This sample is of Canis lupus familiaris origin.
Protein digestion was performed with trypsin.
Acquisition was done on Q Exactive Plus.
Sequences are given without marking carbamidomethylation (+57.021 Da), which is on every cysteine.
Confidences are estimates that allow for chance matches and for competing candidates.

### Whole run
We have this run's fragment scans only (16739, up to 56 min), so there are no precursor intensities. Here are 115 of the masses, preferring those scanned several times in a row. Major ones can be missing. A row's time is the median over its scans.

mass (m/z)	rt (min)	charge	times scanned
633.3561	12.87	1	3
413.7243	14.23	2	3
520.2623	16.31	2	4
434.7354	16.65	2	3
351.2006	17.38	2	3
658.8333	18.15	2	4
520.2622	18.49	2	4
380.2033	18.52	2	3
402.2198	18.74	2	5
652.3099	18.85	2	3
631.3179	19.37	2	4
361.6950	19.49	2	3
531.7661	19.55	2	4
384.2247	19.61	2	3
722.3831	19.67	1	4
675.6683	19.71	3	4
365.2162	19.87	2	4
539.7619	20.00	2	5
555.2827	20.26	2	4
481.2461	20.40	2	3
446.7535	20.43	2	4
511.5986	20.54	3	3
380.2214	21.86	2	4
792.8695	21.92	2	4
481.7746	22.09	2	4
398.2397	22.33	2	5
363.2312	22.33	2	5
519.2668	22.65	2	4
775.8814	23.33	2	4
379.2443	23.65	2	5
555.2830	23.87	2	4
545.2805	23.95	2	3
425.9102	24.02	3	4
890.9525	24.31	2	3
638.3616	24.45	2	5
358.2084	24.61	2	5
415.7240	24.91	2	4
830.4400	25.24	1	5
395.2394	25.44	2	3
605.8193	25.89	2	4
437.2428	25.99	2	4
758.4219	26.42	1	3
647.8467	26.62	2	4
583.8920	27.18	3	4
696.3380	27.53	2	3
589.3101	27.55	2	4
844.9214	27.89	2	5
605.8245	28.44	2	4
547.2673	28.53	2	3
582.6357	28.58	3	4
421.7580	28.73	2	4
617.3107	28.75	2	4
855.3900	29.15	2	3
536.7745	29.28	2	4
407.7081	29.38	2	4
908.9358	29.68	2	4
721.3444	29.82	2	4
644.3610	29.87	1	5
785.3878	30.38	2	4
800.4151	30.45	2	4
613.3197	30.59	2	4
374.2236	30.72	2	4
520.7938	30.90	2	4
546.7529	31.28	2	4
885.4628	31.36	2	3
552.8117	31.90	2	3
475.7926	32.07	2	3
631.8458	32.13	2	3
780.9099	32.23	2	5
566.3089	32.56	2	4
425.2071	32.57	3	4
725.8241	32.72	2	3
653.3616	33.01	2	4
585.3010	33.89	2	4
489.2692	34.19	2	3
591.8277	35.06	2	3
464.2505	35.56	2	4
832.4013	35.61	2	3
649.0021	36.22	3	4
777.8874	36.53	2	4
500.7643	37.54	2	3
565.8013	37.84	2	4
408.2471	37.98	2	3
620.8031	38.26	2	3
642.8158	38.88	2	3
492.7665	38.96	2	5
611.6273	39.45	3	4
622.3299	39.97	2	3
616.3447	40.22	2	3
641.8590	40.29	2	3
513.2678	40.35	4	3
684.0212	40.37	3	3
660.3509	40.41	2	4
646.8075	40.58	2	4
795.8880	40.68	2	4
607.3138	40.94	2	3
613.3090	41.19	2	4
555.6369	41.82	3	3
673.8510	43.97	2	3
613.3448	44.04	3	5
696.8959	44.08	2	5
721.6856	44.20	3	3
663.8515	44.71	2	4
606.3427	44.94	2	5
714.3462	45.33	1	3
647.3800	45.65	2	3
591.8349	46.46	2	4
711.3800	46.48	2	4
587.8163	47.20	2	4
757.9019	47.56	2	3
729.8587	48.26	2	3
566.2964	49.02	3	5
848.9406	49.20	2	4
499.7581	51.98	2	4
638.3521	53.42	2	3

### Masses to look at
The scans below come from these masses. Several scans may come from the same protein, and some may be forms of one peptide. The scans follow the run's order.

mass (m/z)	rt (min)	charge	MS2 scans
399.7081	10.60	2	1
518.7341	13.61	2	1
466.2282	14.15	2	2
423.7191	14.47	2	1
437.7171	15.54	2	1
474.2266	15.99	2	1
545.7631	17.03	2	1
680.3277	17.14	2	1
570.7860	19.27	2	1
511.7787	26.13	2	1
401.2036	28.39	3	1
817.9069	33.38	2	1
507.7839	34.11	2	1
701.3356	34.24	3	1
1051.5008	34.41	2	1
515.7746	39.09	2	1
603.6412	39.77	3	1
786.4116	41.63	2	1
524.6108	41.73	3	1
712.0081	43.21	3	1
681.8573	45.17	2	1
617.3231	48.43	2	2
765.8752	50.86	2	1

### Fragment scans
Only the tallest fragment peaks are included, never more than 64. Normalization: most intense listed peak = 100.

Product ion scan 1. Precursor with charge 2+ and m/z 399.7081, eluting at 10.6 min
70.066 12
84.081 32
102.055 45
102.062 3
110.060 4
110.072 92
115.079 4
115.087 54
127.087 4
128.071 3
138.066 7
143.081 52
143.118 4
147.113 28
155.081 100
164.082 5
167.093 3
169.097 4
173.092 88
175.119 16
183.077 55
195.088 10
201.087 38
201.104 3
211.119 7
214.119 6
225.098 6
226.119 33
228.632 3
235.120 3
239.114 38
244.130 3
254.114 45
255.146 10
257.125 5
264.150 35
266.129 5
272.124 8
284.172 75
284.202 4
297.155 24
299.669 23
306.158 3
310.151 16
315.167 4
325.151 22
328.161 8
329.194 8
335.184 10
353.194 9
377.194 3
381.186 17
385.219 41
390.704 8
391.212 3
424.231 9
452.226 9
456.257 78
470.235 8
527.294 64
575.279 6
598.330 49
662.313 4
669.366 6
Suggested sequence: EAAAATHK 0.99
Assigned peaks: Imm-H (110.072), a2 (173.092), y4 (456.257), y2 (284.172), y5 (527.294), b2-18 (183.077), internal AA-28 (115.087), internal AA (143.081), y6 (598.330), a1 (102.055), b3-18 (254.114), y3 (385.219), b2 (201.087), internal TH (239.114), y5^2 (264.150), Imm-K-17 (84.081), y1 (147.113), y6^2 (299.669), b4-18 (325.151), internal AATH (381.186), internal ATH (310.151), y7^2 (335.184), y5-18^2 (255.146), parent-18^2 (390.704), b3 (272.124), internal TH-28 (211.119), y7 (669.366), internal AAA (214.119), internal AAAT (315.167), y4^2 (228.632), a3 (244.130)

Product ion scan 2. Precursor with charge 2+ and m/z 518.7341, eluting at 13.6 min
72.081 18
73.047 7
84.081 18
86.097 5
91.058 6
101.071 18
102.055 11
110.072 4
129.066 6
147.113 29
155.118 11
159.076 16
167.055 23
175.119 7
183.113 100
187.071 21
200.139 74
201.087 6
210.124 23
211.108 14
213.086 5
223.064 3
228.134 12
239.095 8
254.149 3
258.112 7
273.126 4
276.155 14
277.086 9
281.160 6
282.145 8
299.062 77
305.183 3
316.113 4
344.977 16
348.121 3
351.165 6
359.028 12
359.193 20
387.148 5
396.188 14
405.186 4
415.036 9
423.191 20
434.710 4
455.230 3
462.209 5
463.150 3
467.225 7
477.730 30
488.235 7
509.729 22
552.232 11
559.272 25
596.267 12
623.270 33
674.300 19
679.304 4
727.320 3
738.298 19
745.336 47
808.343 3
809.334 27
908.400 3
Suggested sequence: QVADAEM[Oxidation]EK 0.99
Assigned peaks: a2 (200.139), y7-64 (745.336), y5 (623.270), y1 (147.113), y7 (809.334), y5-64 (559.272), b2-18 (210.124), parent-18^2 (509.729), y3 (423.191), y3-64 (359.193), y6-64 (674.300), y6 (738.298), Imm-V (72.081), Imm-K-17 (84.081), a1 (101.071), y2 (276.155), b4-18 (396.188), b2-17 (211.108), b2 (228.134), b6-18 (596.267), y4 (552.232), Imm-E (102.055), b3-17 (282.145), y4-64 (488.235), b5-18 (467.225), b3-18 (281.160), internal ADAE (387.148), internal DAE (316.113), internal AEM[Oxidation] (348.121), internal DAEM[Oxidation] (463.150), y8 (908.400)

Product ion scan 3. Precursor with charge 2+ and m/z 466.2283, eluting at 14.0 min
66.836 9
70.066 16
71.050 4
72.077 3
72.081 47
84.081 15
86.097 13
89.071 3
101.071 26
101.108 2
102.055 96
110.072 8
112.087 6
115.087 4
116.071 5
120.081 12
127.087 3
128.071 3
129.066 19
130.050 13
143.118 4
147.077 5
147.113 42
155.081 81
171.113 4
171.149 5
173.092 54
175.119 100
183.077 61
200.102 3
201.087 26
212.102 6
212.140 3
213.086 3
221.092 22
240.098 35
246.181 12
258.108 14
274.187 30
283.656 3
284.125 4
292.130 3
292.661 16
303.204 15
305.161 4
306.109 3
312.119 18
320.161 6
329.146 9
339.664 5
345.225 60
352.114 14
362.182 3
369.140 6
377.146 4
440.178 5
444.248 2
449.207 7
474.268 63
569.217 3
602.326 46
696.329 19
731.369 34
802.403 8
Suggested sequence: EAEQEAVR 0.99
Assigned peaks: y1 (175.119), a1 (102.055), y4 (474.268), b2-18 (183.077), y3 (345.225), a2 (173.092), Imm-V (72.081), y5 (602.326), internal EQ-18 (240.098), y6 (731.369), y2 (274.187), Imm-Q (101.071), b2 (201.087), b3-18 (312.119), y5-18^2 (292.661), internal EQ (258.108), internal AEQ (329.146), y7 (802.403), Imm-R-17 (112.087), b4-18 (440.178), internal AV (171.113), internal AV-28 (143.118), b5-18 (569.217)

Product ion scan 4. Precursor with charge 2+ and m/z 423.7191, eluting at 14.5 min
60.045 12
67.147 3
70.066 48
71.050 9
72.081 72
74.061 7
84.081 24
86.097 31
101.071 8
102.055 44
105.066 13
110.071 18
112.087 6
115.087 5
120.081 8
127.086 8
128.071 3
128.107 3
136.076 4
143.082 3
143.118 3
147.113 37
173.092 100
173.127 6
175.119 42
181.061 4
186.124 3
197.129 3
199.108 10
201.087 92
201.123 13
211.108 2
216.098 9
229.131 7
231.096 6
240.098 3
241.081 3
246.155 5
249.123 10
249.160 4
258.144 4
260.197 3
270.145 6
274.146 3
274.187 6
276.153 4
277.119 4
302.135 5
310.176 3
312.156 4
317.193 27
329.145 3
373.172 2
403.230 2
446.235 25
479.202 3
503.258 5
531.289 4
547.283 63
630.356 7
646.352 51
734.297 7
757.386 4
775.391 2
Suggested sequence: AEVTEAAR 0.99
Assigned peaks: a2 (173.092), b2 (201.087), Imm-V (72.081), y5 (547.283), y6 (646.352), Imm-E (102.055), y1 (175.119), y3 (317.193), y4 (446.235), internal VT (201.123), Imm-T (74.061), y2-17 (229.131), Imm-R-17 (112.087), internal TE (231.096), internal VT-28 (173.127), y2 (246.155), internal TEA (302.135), internal AA-28 (115.087), y7-18 (757.386), internal AA (143.082), y5^2 (274.146), y7 (775.391), internal TEAA (373.172)

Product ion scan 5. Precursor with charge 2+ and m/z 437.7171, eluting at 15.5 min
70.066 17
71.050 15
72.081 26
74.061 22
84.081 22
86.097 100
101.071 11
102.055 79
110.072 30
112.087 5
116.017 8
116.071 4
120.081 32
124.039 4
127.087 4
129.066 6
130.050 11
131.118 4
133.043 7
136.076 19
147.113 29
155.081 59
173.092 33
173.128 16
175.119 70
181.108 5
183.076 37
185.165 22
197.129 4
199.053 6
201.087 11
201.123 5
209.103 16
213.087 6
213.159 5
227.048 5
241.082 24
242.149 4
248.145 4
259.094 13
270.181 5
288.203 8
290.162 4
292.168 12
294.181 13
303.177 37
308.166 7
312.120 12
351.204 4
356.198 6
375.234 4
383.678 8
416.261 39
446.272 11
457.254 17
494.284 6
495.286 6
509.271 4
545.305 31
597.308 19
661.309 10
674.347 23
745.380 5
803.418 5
Suggested sequence: EAEELQR 0.99
Assigned peaks: Imm-L/I (86.097), a1 (102.055), y1 (175.119), y3 (416.261), y2 (303.177), b2-18 (183.076), a2 (173.092), y4 (545.305), internal EE-18 (241.082), y5 (674.347), internal EE (259.094), b3-18 (312.120), Imm-Q (101.071), b2 (201.087), Imm-R-17 (112.087), y6 (745.380), internal LQ (242.149)

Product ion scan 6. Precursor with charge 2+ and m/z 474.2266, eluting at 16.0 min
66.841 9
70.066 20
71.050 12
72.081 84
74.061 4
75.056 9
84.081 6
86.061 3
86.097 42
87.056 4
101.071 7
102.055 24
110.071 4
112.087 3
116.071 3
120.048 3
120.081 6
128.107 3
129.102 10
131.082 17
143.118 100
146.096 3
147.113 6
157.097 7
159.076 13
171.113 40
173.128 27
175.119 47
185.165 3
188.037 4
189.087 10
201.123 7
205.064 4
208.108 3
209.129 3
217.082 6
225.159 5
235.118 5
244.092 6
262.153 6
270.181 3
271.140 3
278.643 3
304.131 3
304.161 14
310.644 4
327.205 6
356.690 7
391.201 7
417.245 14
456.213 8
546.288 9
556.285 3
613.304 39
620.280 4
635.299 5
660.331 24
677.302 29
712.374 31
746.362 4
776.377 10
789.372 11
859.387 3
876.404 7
Suggested sequence: ASENELER 0.99
Assigned peaks: y1 (175.119), Imm-L/I (86.097), Imm-E (102.055), y5 (660.331), a2 (131.082), y3 (417.245), y2 (304.161), b2 (159.076), y6 (789.372), y4 (546.288), y7 (876.404), Imm-N (87.056), Imm-R-17 (112.087), y7-17 (859.387)

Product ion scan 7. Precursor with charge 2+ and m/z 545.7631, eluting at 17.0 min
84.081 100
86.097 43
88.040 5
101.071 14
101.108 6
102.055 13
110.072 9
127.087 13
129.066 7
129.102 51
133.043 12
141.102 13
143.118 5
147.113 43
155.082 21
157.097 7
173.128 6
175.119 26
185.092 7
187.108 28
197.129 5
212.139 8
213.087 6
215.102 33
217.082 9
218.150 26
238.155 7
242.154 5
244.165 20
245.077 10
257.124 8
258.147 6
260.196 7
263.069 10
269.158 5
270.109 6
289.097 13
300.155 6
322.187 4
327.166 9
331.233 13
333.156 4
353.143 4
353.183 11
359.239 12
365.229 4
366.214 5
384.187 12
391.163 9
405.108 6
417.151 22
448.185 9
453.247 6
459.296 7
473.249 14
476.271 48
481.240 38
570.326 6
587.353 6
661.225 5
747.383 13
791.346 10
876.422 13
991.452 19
Suggested sequence: VDECQQLAK 0.99
Assigned peaks: Imm-K-17 (84.081), y1-18 (129.102), y1 (147.113), Imm-L/I (86.097), b2 (215.102), a2 (187.108), y2 (218.150), y8 (991.452), Imm-Q (101.071), Imm-E (102.055), y6 (747.383), y7 (876.422), y3 (331.233), Imm-C(cam) (133.043), y4 (459.296), y5-17 (570.326), y5 (587.353), Imm-K (101.108), internal DEC (405.108), Imm-D (88.040)

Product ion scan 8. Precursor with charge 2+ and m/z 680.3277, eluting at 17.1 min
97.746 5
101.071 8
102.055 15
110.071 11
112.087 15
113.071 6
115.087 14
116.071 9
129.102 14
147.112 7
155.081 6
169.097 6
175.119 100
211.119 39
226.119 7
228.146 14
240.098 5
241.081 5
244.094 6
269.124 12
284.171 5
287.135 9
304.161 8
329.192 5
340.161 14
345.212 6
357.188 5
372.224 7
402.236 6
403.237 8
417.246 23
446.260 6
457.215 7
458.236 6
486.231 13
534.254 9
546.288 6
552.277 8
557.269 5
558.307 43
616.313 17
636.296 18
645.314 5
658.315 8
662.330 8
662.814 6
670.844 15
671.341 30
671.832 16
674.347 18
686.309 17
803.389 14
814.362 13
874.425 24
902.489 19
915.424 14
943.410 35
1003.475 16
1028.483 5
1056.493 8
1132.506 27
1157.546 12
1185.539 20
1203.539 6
Suggested sequence: AREEAEQELER 0.99
Assigned peaks: y1 (175.119), b2-17 (211.119), b8 (943.410), y9 (1132.506), y7 (874.425), y3 (417.246), b10 (1185.539), y5 (674.347), y10-17^2 (636.296), b6 (686.309), y8 (1003.475), Imm-E (102.055), Imm-R-17 (112.087), b2 (228.146), y6 (803.389), b3-17 (340.161), b7 (814.362), b4 (486.231), a10 (1157.546), y2-17 (287.135), Imm-Q (101.071), b9 (1056.493), a6 (658.315), y2 (304.161), y4 (546.288), a4 (458.236), b3 (357.188), b5 (557.269), a3 (329.192)

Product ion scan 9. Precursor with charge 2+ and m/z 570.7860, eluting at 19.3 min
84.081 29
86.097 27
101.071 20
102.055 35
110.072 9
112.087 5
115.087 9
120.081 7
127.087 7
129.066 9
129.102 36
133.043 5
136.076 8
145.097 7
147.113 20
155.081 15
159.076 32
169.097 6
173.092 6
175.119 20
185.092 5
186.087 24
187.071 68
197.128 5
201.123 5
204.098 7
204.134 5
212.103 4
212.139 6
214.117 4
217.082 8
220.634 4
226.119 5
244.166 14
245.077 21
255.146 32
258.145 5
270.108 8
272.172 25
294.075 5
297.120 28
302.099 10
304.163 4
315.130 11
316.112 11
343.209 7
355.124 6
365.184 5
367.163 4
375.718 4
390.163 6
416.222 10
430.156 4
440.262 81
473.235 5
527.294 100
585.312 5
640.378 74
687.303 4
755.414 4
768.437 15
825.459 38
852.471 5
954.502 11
Suggested sequence: ADEGQLSPAPR 0.99
Assigned peaks: y5 (527.294), y4 (440.262), y6 (640.378), b2 (187.071), y8 (825.459), Imm-E (102.055), y2-17 (255.146), a2 (159.076), internal EGQ-18 (297.120), Imm-L/I (86.097), y2 (272.172), internal GQ (186.087), internal DE (245.077), Imm-Q (101.071), y1 (175.119), y7 (768.437), internal EGQ (315.130), y9 (954.502), b3 (316.112), internal DEG (302.099), internal DE-28 (217.082), y3 (343.209), internal PA (169.097), b4-18 (355.124), Imm-R-17 (112.087), internal SP (185.092), internal LS (201.123), internal DEGQ (430.156), y7-18^2 (375.718)

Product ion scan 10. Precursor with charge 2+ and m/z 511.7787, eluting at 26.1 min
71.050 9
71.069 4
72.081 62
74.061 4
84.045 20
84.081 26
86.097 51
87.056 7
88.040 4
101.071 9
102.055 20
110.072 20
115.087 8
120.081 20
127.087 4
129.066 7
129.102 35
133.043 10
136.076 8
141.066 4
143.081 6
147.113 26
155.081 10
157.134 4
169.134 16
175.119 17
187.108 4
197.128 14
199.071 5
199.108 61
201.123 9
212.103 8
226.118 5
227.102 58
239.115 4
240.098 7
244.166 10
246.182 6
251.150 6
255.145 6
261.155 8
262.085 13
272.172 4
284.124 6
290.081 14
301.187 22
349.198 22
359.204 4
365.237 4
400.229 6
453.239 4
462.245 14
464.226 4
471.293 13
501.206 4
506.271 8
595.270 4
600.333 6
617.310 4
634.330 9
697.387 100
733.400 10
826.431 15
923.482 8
Suggested sequence: VPEPEGLGPK 0.99
Assigned peaks: y7 (697.387), Imm-V (72.081), internal PE-28 (199.108), internal PE (227.102), Imm-L/I (86.097), y1-18 (129.102), Imm-K-17 (84.081), y1 (147.113), y3 (301.187), y7^2 (349.198), Imm-E-18 (84.045), Imm-E (102.055), a2 (169.134), y8 (826.431), y9^2 (462.245), b2 (197.128), y5 (471.293), y2 (244.166), internal GP (155.081), y9 (923.482), internal PEG (284.124), y6 (600.333), internal GP-28 (127.087), y9-18^2 (453.239)

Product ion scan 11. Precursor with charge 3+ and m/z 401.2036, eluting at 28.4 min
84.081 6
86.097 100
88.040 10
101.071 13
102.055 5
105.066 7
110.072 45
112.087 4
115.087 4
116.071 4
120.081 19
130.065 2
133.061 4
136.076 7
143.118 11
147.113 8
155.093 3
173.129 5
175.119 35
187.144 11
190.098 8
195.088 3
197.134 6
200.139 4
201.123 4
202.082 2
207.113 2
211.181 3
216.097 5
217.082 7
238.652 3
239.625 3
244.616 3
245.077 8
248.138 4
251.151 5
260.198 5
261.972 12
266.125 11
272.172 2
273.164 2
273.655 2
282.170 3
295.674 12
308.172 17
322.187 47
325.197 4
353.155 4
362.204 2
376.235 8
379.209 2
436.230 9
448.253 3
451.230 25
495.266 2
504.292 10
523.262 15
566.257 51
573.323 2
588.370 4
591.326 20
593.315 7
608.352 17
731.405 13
Suggested sequence: GLHQSIDEFR 0.99
Assigned peaks: Imm-L/I (86.097), y4 (566.257), y2 (322.187), Imm-H (110.072), y1 (175.119), y3 (451.230), Imm-F (120.081), b3 (308.172), b5 (523.262), Imm-Q (101.071), a2 (143.118), internal HQ (266.125), Imm-D (88.040), b4 (436.230), internal DE (245.077), internal DE-28 (217.082), Imm-E (102.055), internal QS (216.097), internal LH (251.151), internal SI-28 (173.129), internal HQS (353.155), Imm-R-17 (112.087), internal SI (201.123), internal LHQ (379.209), a5 (495.266)

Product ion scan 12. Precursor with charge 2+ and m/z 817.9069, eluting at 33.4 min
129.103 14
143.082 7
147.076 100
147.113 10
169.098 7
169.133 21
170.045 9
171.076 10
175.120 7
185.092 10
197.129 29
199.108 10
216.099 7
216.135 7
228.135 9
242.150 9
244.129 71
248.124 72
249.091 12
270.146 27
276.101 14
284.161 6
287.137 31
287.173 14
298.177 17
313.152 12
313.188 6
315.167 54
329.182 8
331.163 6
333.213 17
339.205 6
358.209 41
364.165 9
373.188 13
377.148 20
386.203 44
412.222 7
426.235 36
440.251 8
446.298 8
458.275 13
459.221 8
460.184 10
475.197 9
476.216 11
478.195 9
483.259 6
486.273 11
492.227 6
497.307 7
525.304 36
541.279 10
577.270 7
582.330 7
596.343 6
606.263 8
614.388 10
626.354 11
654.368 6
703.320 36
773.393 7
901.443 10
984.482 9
Suggested sequence: SGVAAPVTQVTM[Oxidation]QTTQ 0.75 / none of these 0.25
Assigned peaks: y1 (147.076), y2 (248.124), b3 (244.129), b4 (315.167), b5 (386.203), a5 (358.209), internal PVTQ (426.235), internal PVTQV (525.304), internal TM[Oxidation]Q (377.148), internal PVT (298.177), a4 (287.173), internal QVTM[Oxidation] (476.216), internal PVTQVT (626.354), internal VAA (242.150), internal TM[Oxidation]QT (478.195), internal GVA (228.135), internal VTQ (329.182), y4-18 (459.221), a3 (216.135), b7 (582.330), internal VAAP (339.205), b6 (483.259), y3-18 (331.163)

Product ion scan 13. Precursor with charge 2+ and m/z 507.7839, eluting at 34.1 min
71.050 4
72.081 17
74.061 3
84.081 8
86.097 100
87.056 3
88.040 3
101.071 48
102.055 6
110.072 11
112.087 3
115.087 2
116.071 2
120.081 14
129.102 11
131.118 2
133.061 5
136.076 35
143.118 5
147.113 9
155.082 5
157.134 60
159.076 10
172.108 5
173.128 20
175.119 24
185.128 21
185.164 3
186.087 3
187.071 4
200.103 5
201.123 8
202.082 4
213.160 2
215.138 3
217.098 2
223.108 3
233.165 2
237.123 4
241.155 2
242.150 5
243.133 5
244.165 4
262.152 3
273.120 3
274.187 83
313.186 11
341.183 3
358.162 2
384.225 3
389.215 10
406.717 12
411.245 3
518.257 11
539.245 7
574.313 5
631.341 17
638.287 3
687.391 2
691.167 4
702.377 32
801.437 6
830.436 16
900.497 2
Suggested sequence: ALQALEDVR 0.99
Assigned peaks: Imm-L/I (86.097), y2 (274.187), a2 (157.134), Imm-Q (101.071), y6 (702.377), y1 (175.119), b2 (185.128), y5 (631.341), Imm-V (72.081), y7 (830.436), y7-18^2 (406.717), y4 (518.257), b3 (313.186), y3 (389.215), Imm-E (102.055), internal LQ (242.150), internal QA (200.103), internal LE (243.133), internal QA-28 (172.108), internal LE-28 (215.138), Imm-D (88.040), b4 (384.225), Imm-R-17 (112.087), internal LED (358.162)

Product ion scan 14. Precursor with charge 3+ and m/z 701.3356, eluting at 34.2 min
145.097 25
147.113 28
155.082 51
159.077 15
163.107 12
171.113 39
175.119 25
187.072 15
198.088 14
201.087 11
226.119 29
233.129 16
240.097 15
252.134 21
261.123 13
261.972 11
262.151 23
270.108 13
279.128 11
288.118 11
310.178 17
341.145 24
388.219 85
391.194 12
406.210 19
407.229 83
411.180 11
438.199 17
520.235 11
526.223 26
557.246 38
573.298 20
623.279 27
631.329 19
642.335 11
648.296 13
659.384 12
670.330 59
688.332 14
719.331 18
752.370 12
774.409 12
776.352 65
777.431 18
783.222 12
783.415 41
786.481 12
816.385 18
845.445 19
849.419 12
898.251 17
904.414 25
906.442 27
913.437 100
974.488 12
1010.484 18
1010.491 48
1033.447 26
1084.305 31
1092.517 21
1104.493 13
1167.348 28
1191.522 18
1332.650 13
Suggested sequence: HYQQLLQSAEQGAQEESR 0.99
Assigned peaks: y7 (776.352), b5 (670.330), b6 (783.415), b4 (557.246), y9 (1033.447), y8 (904.414), y1 (175.119), y2 (262.151), y11 (1191.522), y6 (719.331), y5 (648.296), y10 (1104.493), internal SAE-18 (270.108), y3 (391.194), internal SAE (288.118), b3-18 (411.180), a5 (642.335), b4^2 (279.128), y4 (520.235)

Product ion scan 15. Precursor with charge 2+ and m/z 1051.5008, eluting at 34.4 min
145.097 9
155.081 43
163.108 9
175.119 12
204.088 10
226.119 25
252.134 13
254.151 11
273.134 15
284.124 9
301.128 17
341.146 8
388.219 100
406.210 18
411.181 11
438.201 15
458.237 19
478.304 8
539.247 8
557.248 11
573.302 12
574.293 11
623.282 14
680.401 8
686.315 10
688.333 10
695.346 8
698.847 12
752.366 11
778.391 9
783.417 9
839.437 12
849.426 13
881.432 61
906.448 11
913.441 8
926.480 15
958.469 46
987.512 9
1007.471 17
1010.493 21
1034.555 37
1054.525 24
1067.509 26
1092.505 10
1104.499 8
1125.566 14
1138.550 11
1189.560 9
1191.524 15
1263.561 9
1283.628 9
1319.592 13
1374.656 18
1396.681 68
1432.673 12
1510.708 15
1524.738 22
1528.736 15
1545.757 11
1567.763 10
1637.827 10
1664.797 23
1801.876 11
Same neutral mass as scan 14, at another charge and at about the same time. Recurring here: scan 14's b4, b6, y1, y10 and y11.
Suggested sequence: HYQQLLQSAEQGAQEESR 0.90
Assigned peaks: b2 (301.128), y11 (1191.524), y14-17 (1528.736), a2 (273.134), y12 (1319.592), y13 (1432.673), y1 (175.119), y14 (1545.757), b3-18 (411.181), b4 (557.248), y16 (1801.876), b6 (783.417), y10 (1104.499)

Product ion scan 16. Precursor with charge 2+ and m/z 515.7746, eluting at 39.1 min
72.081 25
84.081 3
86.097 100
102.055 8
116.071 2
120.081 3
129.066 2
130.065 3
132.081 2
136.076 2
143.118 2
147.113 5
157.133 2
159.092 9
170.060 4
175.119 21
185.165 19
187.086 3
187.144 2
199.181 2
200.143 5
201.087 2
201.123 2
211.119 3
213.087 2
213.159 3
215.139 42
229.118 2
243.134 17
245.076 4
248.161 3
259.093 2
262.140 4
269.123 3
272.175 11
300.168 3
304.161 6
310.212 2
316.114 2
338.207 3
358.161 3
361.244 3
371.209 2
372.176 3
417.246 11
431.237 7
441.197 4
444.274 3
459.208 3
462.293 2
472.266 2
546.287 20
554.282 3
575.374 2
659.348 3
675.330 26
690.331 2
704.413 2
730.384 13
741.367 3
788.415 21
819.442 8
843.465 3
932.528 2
Suggested sequence: ELLEEIER 0.99
Assigned peaks: Imm-L/I (86.097), a2 (215.139), y5 (675.330), y1 (175.119), y6 (788.415), y4 (546.287), b2 (243.134), y3 (417.246), a1 (102.055), y2 (304.161), internal LEE (372.176), b3-18 (338.207), internal EE (259.093)
Further peaks fit a co-eluting peptide: VLDELTLTK, 2+, precursor 516.30. Ions: y1 (147.113), b2 (213.159), y2 (248.161), y3 (361.244), y4 (462.293), y5 (575.374), y7 (819.442), y8 (932.528)

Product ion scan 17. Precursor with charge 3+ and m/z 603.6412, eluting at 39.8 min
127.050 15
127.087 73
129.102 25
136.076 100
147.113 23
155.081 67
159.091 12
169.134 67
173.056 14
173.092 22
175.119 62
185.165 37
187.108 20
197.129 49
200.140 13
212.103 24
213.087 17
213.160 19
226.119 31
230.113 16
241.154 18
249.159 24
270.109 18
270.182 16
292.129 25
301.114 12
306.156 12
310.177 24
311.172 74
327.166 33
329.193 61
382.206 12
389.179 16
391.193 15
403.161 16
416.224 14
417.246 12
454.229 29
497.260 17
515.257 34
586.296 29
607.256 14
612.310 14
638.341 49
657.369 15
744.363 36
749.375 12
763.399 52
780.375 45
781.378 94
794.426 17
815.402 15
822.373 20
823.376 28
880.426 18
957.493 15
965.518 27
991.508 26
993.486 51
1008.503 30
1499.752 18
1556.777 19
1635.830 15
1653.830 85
Suggested sequence: GDQYQLLGPAQPAHWK 0.90
Assigned peaks: Imm-Y (136.076), y5 (638.341), y9 (991.508), y1-18 (129.102), y1 (147.113), b2 (173.056), y6-17 (749.375), b3 (301.114), Imm-W (159.091)

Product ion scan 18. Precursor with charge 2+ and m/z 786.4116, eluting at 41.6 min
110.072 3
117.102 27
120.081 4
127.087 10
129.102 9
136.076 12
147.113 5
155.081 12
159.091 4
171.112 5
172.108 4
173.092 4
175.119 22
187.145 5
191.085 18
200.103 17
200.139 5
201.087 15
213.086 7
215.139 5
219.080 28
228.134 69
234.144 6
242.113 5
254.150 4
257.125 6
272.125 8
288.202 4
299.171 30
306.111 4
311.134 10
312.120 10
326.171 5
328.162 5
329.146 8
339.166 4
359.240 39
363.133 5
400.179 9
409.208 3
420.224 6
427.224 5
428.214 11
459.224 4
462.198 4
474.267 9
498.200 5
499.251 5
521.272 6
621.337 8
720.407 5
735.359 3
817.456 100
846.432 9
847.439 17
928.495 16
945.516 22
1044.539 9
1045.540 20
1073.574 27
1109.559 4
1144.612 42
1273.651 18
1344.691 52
Suggested sequence: VQAEAQQPVFDALR 0.99
Assigned peaks: y7 (817.456), b2 (228.134), y12 (1344.691), y10 (1144.612), y3 (359.240), b3 (299.171), y9 (1073.574), y8 (945.516), y1 (175.119), y11 (1273.651), internal QA (200.103), y8-17 (928.495), internal AE (201.087), b4 (428.214), internal QAE-18 (311.134), y4 (474.267), internal QAE (329.146), y5 (621.337), internal AEA (272.125), internal QQ (257.125), a2 (200.139), b5 (499.251), internal AQQ (328.162), y6 (720.407), y2 (288.202), Imm-F (120.081), internal PVFD (459.224), internal QA-28 (172.108), internal AE-28 (173.092)

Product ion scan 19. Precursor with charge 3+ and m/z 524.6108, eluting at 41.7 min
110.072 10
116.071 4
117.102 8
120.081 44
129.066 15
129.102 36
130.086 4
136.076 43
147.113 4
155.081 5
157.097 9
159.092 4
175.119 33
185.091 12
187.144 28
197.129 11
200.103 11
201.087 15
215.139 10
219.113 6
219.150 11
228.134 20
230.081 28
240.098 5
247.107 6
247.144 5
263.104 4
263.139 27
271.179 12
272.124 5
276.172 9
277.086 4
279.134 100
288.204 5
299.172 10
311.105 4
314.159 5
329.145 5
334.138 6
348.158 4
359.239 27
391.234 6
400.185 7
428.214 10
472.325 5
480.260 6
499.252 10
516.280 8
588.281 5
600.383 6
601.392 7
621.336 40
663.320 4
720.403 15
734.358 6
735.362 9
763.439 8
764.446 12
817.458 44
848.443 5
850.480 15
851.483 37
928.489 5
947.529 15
The same neutral mass as scan 18, in a different charge state and at about the same time. Recurring here: that scan's b4, b5, y1, y2, y3, y5, y6 and y7.
Suggested sequence: VQAEAQQPVFDALR 0.99
Assigned peaks: y7 (817.458), Imm-F (120.081), y5 (621.336), y1 (175.119), y3 (359.239), b2 (228.134), y6 (720.403), a3 (271.179), b4 (428.214), b3 (299.172), b5 (499.252), internal QAEA (400.185), internal FDA (334.138), internal QAE (329.145), y2 (288.204), internal AEA (272.124), y8-17 (928.489)
Further peaks fit a co-eluting peptide: VPSYQALLR, 2+, precursor 523.80. Ions: b2 (197.129), y4 (472.325), y5 (600.383), y7 (850.480), y8 (947.529)

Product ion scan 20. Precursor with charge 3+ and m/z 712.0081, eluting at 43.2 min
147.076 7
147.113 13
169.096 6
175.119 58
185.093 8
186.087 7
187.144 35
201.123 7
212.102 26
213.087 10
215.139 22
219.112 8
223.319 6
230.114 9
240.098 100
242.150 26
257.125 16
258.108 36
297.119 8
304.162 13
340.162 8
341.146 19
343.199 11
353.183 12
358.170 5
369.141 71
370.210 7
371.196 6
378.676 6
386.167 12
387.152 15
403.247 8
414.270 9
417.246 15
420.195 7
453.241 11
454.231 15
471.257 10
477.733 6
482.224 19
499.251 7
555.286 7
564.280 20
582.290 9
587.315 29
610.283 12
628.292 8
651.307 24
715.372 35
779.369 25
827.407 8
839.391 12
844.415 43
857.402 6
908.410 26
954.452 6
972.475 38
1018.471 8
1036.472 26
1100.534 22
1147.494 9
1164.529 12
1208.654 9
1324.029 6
Suggested sequence: EQELQQTLQQEQSM[Oxidation]LER 0.99
Assigned peaks: b2-18 (240.098), b3-18 (369.141), y1 (175.119), y7-64 (844.415), y8-64 (972.475), b2 (258.108), internal TL-28 (187.144), y6-64 (715.372), y5-64 (587.315), internal LQ (242.150), y7 (908.410), y8 (1036.472), y6 (779.369), y5 (651.307), y9-64 (1100.534), internal TL (215.139), y4 (564.280), b4-18 (482.224), internal QQ (257.125), b3 (387.152), y3 (417.246), y2 (304.162), internal QQE (386.167), y9 (1164.529), b7-18 (839.391), b5-18 (610.283), internal QTL (343.199), internal LQQT (471.257), a2 (230.114), y9-17 (1147.494), b5 (628.292), internal QQT-18 (340.162), internal LQQ (370.210), internal QELQ (499.251), b7 (857.402), internal QQT (358.170)

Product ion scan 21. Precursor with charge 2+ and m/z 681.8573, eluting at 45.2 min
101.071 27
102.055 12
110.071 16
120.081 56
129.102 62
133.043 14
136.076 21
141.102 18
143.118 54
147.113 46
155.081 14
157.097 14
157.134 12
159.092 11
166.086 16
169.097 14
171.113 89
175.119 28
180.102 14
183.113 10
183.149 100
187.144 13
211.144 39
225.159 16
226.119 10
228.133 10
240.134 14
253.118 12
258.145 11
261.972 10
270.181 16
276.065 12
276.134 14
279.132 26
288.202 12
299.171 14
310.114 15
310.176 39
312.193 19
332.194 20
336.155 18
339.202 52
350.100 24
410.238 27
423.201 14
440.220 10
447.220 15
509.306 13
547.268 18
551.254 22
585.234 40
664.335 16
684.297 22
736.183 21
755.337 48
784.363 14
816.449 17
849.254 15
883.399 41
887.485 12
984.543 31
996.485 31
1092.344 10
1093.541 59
Suggested sequence: GLVPLQAVCDYK 0.99
Assigned peaks: b2 (171.113), y1-18 (129.102), y9 (1093.541), a2 (143.118), internal PLQ (339.202), y6 (755.337), y1 (147.113), y7 (883.399), y4 (585.234), y2 (310.176), y8 (996.485), internal PLQA (410.238), Imm-Q (101.071), y5 (684.297), Imm-Y (136.076), y9^2 (547.268), b3 (270.181), Imm-C(cam) (133.043), internal QAV (299.171), internal PLQAV (509.306)

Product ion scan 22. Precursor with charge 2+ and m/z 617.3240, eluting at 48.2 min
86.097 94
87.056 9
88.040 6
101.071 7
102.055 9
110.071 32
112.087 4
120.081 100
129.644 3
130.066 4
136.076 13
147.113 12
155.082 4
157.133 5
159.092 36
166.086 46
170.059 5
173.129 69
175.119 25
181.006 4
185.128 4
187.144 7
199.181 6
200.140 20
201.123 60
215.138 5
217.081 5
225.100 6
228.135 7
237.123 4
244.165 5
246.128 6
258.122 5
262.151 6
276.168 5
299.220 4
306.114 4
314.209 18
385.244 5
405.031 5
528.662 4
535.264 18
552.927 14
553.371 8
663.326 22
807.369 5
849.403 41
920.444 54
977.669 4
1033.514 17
Suggested sequence: SLLAWQCLSR 0.99
Assigned peaks: Imm-L/I (86.097), a2 (173.129), b2 (201.123), y7 (920.444), y6 (849.403), Imm-W (159.092), y1 (175.119), y5 (663.326), y4 (535.264), b3 (314.209), y8 (1033.514), Imm-Q (101.071), y2 (262.151), internal LA-28 (157.133), b4 (385.244), internal AW (258.122), internal LA (185.128), Imm-R-17 (112.087)

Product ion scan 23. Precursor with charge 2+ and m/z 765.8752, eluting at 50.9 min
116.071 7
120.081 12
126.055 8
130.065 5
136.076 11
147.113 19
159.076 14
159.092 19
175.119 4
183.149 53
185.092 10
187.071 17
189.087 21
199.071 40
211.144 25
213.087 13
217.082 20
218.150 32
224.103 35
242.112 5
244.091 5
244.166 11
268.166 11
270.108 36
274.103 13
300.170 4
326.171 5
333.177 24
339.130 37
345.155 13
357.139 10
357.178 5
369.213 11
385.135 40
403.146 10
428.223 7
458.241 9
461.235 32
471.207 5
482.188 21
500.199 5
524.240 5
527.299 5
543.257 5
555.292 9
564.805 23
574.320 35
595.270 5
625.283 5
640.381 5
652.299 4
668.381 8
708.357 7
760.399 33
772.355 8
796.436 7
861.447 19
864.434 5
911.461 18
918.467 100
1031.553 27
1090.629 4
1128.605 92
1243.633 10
Suggested sequence: ESADPLGTWLQDAK 0.99
Assigned peaks: y8 (918.467), y10 (1128.605), internal PL-28 (183.149), b2-18 (199.071), b4-18 (385.135), b3-18 (270.108), y5 (574.320), y6 (760.399), y4 (461.235), y2 (218.150), y9 (1031.553), internal PL (211.144), y3 (333.177), y10^2 (564.805), a2 (189.087), b5-18 (482.188), b2 (217.082), Imm-W (159.092), y7 (861.447), y1 (147.113), internal AD (187.071), internal SA (159.076), internal GTW (345.155), internal SAD (274.103), internal DP (213.087), internal PLG (268.166), internal PLGT (369.213), internal DP-28 (185.092), b4 (403.146), y11 (1243.633), internal PLGTW (555.292), internal LGTW (458.241), internal PLGTWL (668.381), internal QD (244.091), internal LQD (357.178), b6-18 (595.270), b5 (500.199), internal DPL (326.171), internal WLQD (543.257), internal WL (300.170), b7-18 (652.299)

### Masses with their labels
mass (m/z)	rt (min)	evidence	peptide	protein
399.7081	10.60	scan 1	EAAAATHK	PLEC
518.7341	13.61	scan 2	QVADAEM[Oxidation]EK	PLEC
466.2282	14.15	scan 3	EAEQEAVR	PLEC
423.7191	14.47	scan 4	AEVTEAAR	PLEC
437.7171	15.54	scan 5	EAEELQR	PLEC
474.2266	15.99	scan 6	ASENELER	PLEC
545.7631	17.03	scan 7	VDECQQLAK	PLEC
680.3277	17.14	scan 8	AREEAEQELER	PLEC
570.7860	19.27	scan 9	ADEGQLSPAPR	PLEC
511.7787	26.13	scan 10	VPEPEGLGPK	PLEC
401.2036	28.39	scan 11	GLHQSIDEFR	PLEC
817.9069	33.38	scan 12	SGVAAPVTQVTM[Oxidation]QTTQ (uncertain)	PLEC, if the peptide is right
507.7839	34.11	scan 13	ALQALEDVR	PLEC
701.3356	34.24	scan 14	HYQQLLQSAEQGAQEESR	PLEC
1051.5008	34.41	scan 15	HYQQLLQSAEQGAQEESR	PLEC
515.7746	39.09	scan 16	ELLEEIER	PLEC
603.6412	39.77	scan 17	GDQYQLLGPAQPAHWK	PLEC
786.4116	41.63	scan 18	VQAEAQQPVFDALR	PLEC
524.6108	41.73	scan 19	VQAEAQQPVFDALR	PLEC
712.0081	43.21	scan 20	EQELQQTLQQEQSM[Oxidation]LER	PLEC
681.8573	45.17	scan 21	GLVPLQAVCDYK	PLEC
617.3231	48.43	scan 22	SLLAWQCLSR	PLEC
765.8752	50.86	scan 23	ESADPLGTWLQDAK	PLEC

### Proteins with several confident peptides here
- Scans 1, 2, 3, 4, 5, 6, 7, 8, 9, 10, 11, 13, 14, 15, 16, 17, 18, 19, 20, 21, 22 and 23: 20 peptides of Plectin (PLEC, A0A8I3MZG2). These scans cover residues 123-132, 677-686, 694-704, 922-933, 942-957, 1009-1018, 1081-1098, 1254-1267, 1331-1344, 1370-1377, 1382-1390, 1506-1512, 1651-1659, 1740-1750, 1859-1866, 2018-2025, 2179-2195, 2258-2265, 2278-2286 and 2331-2338 of its 4664 residues. Scan 12 may belong here too.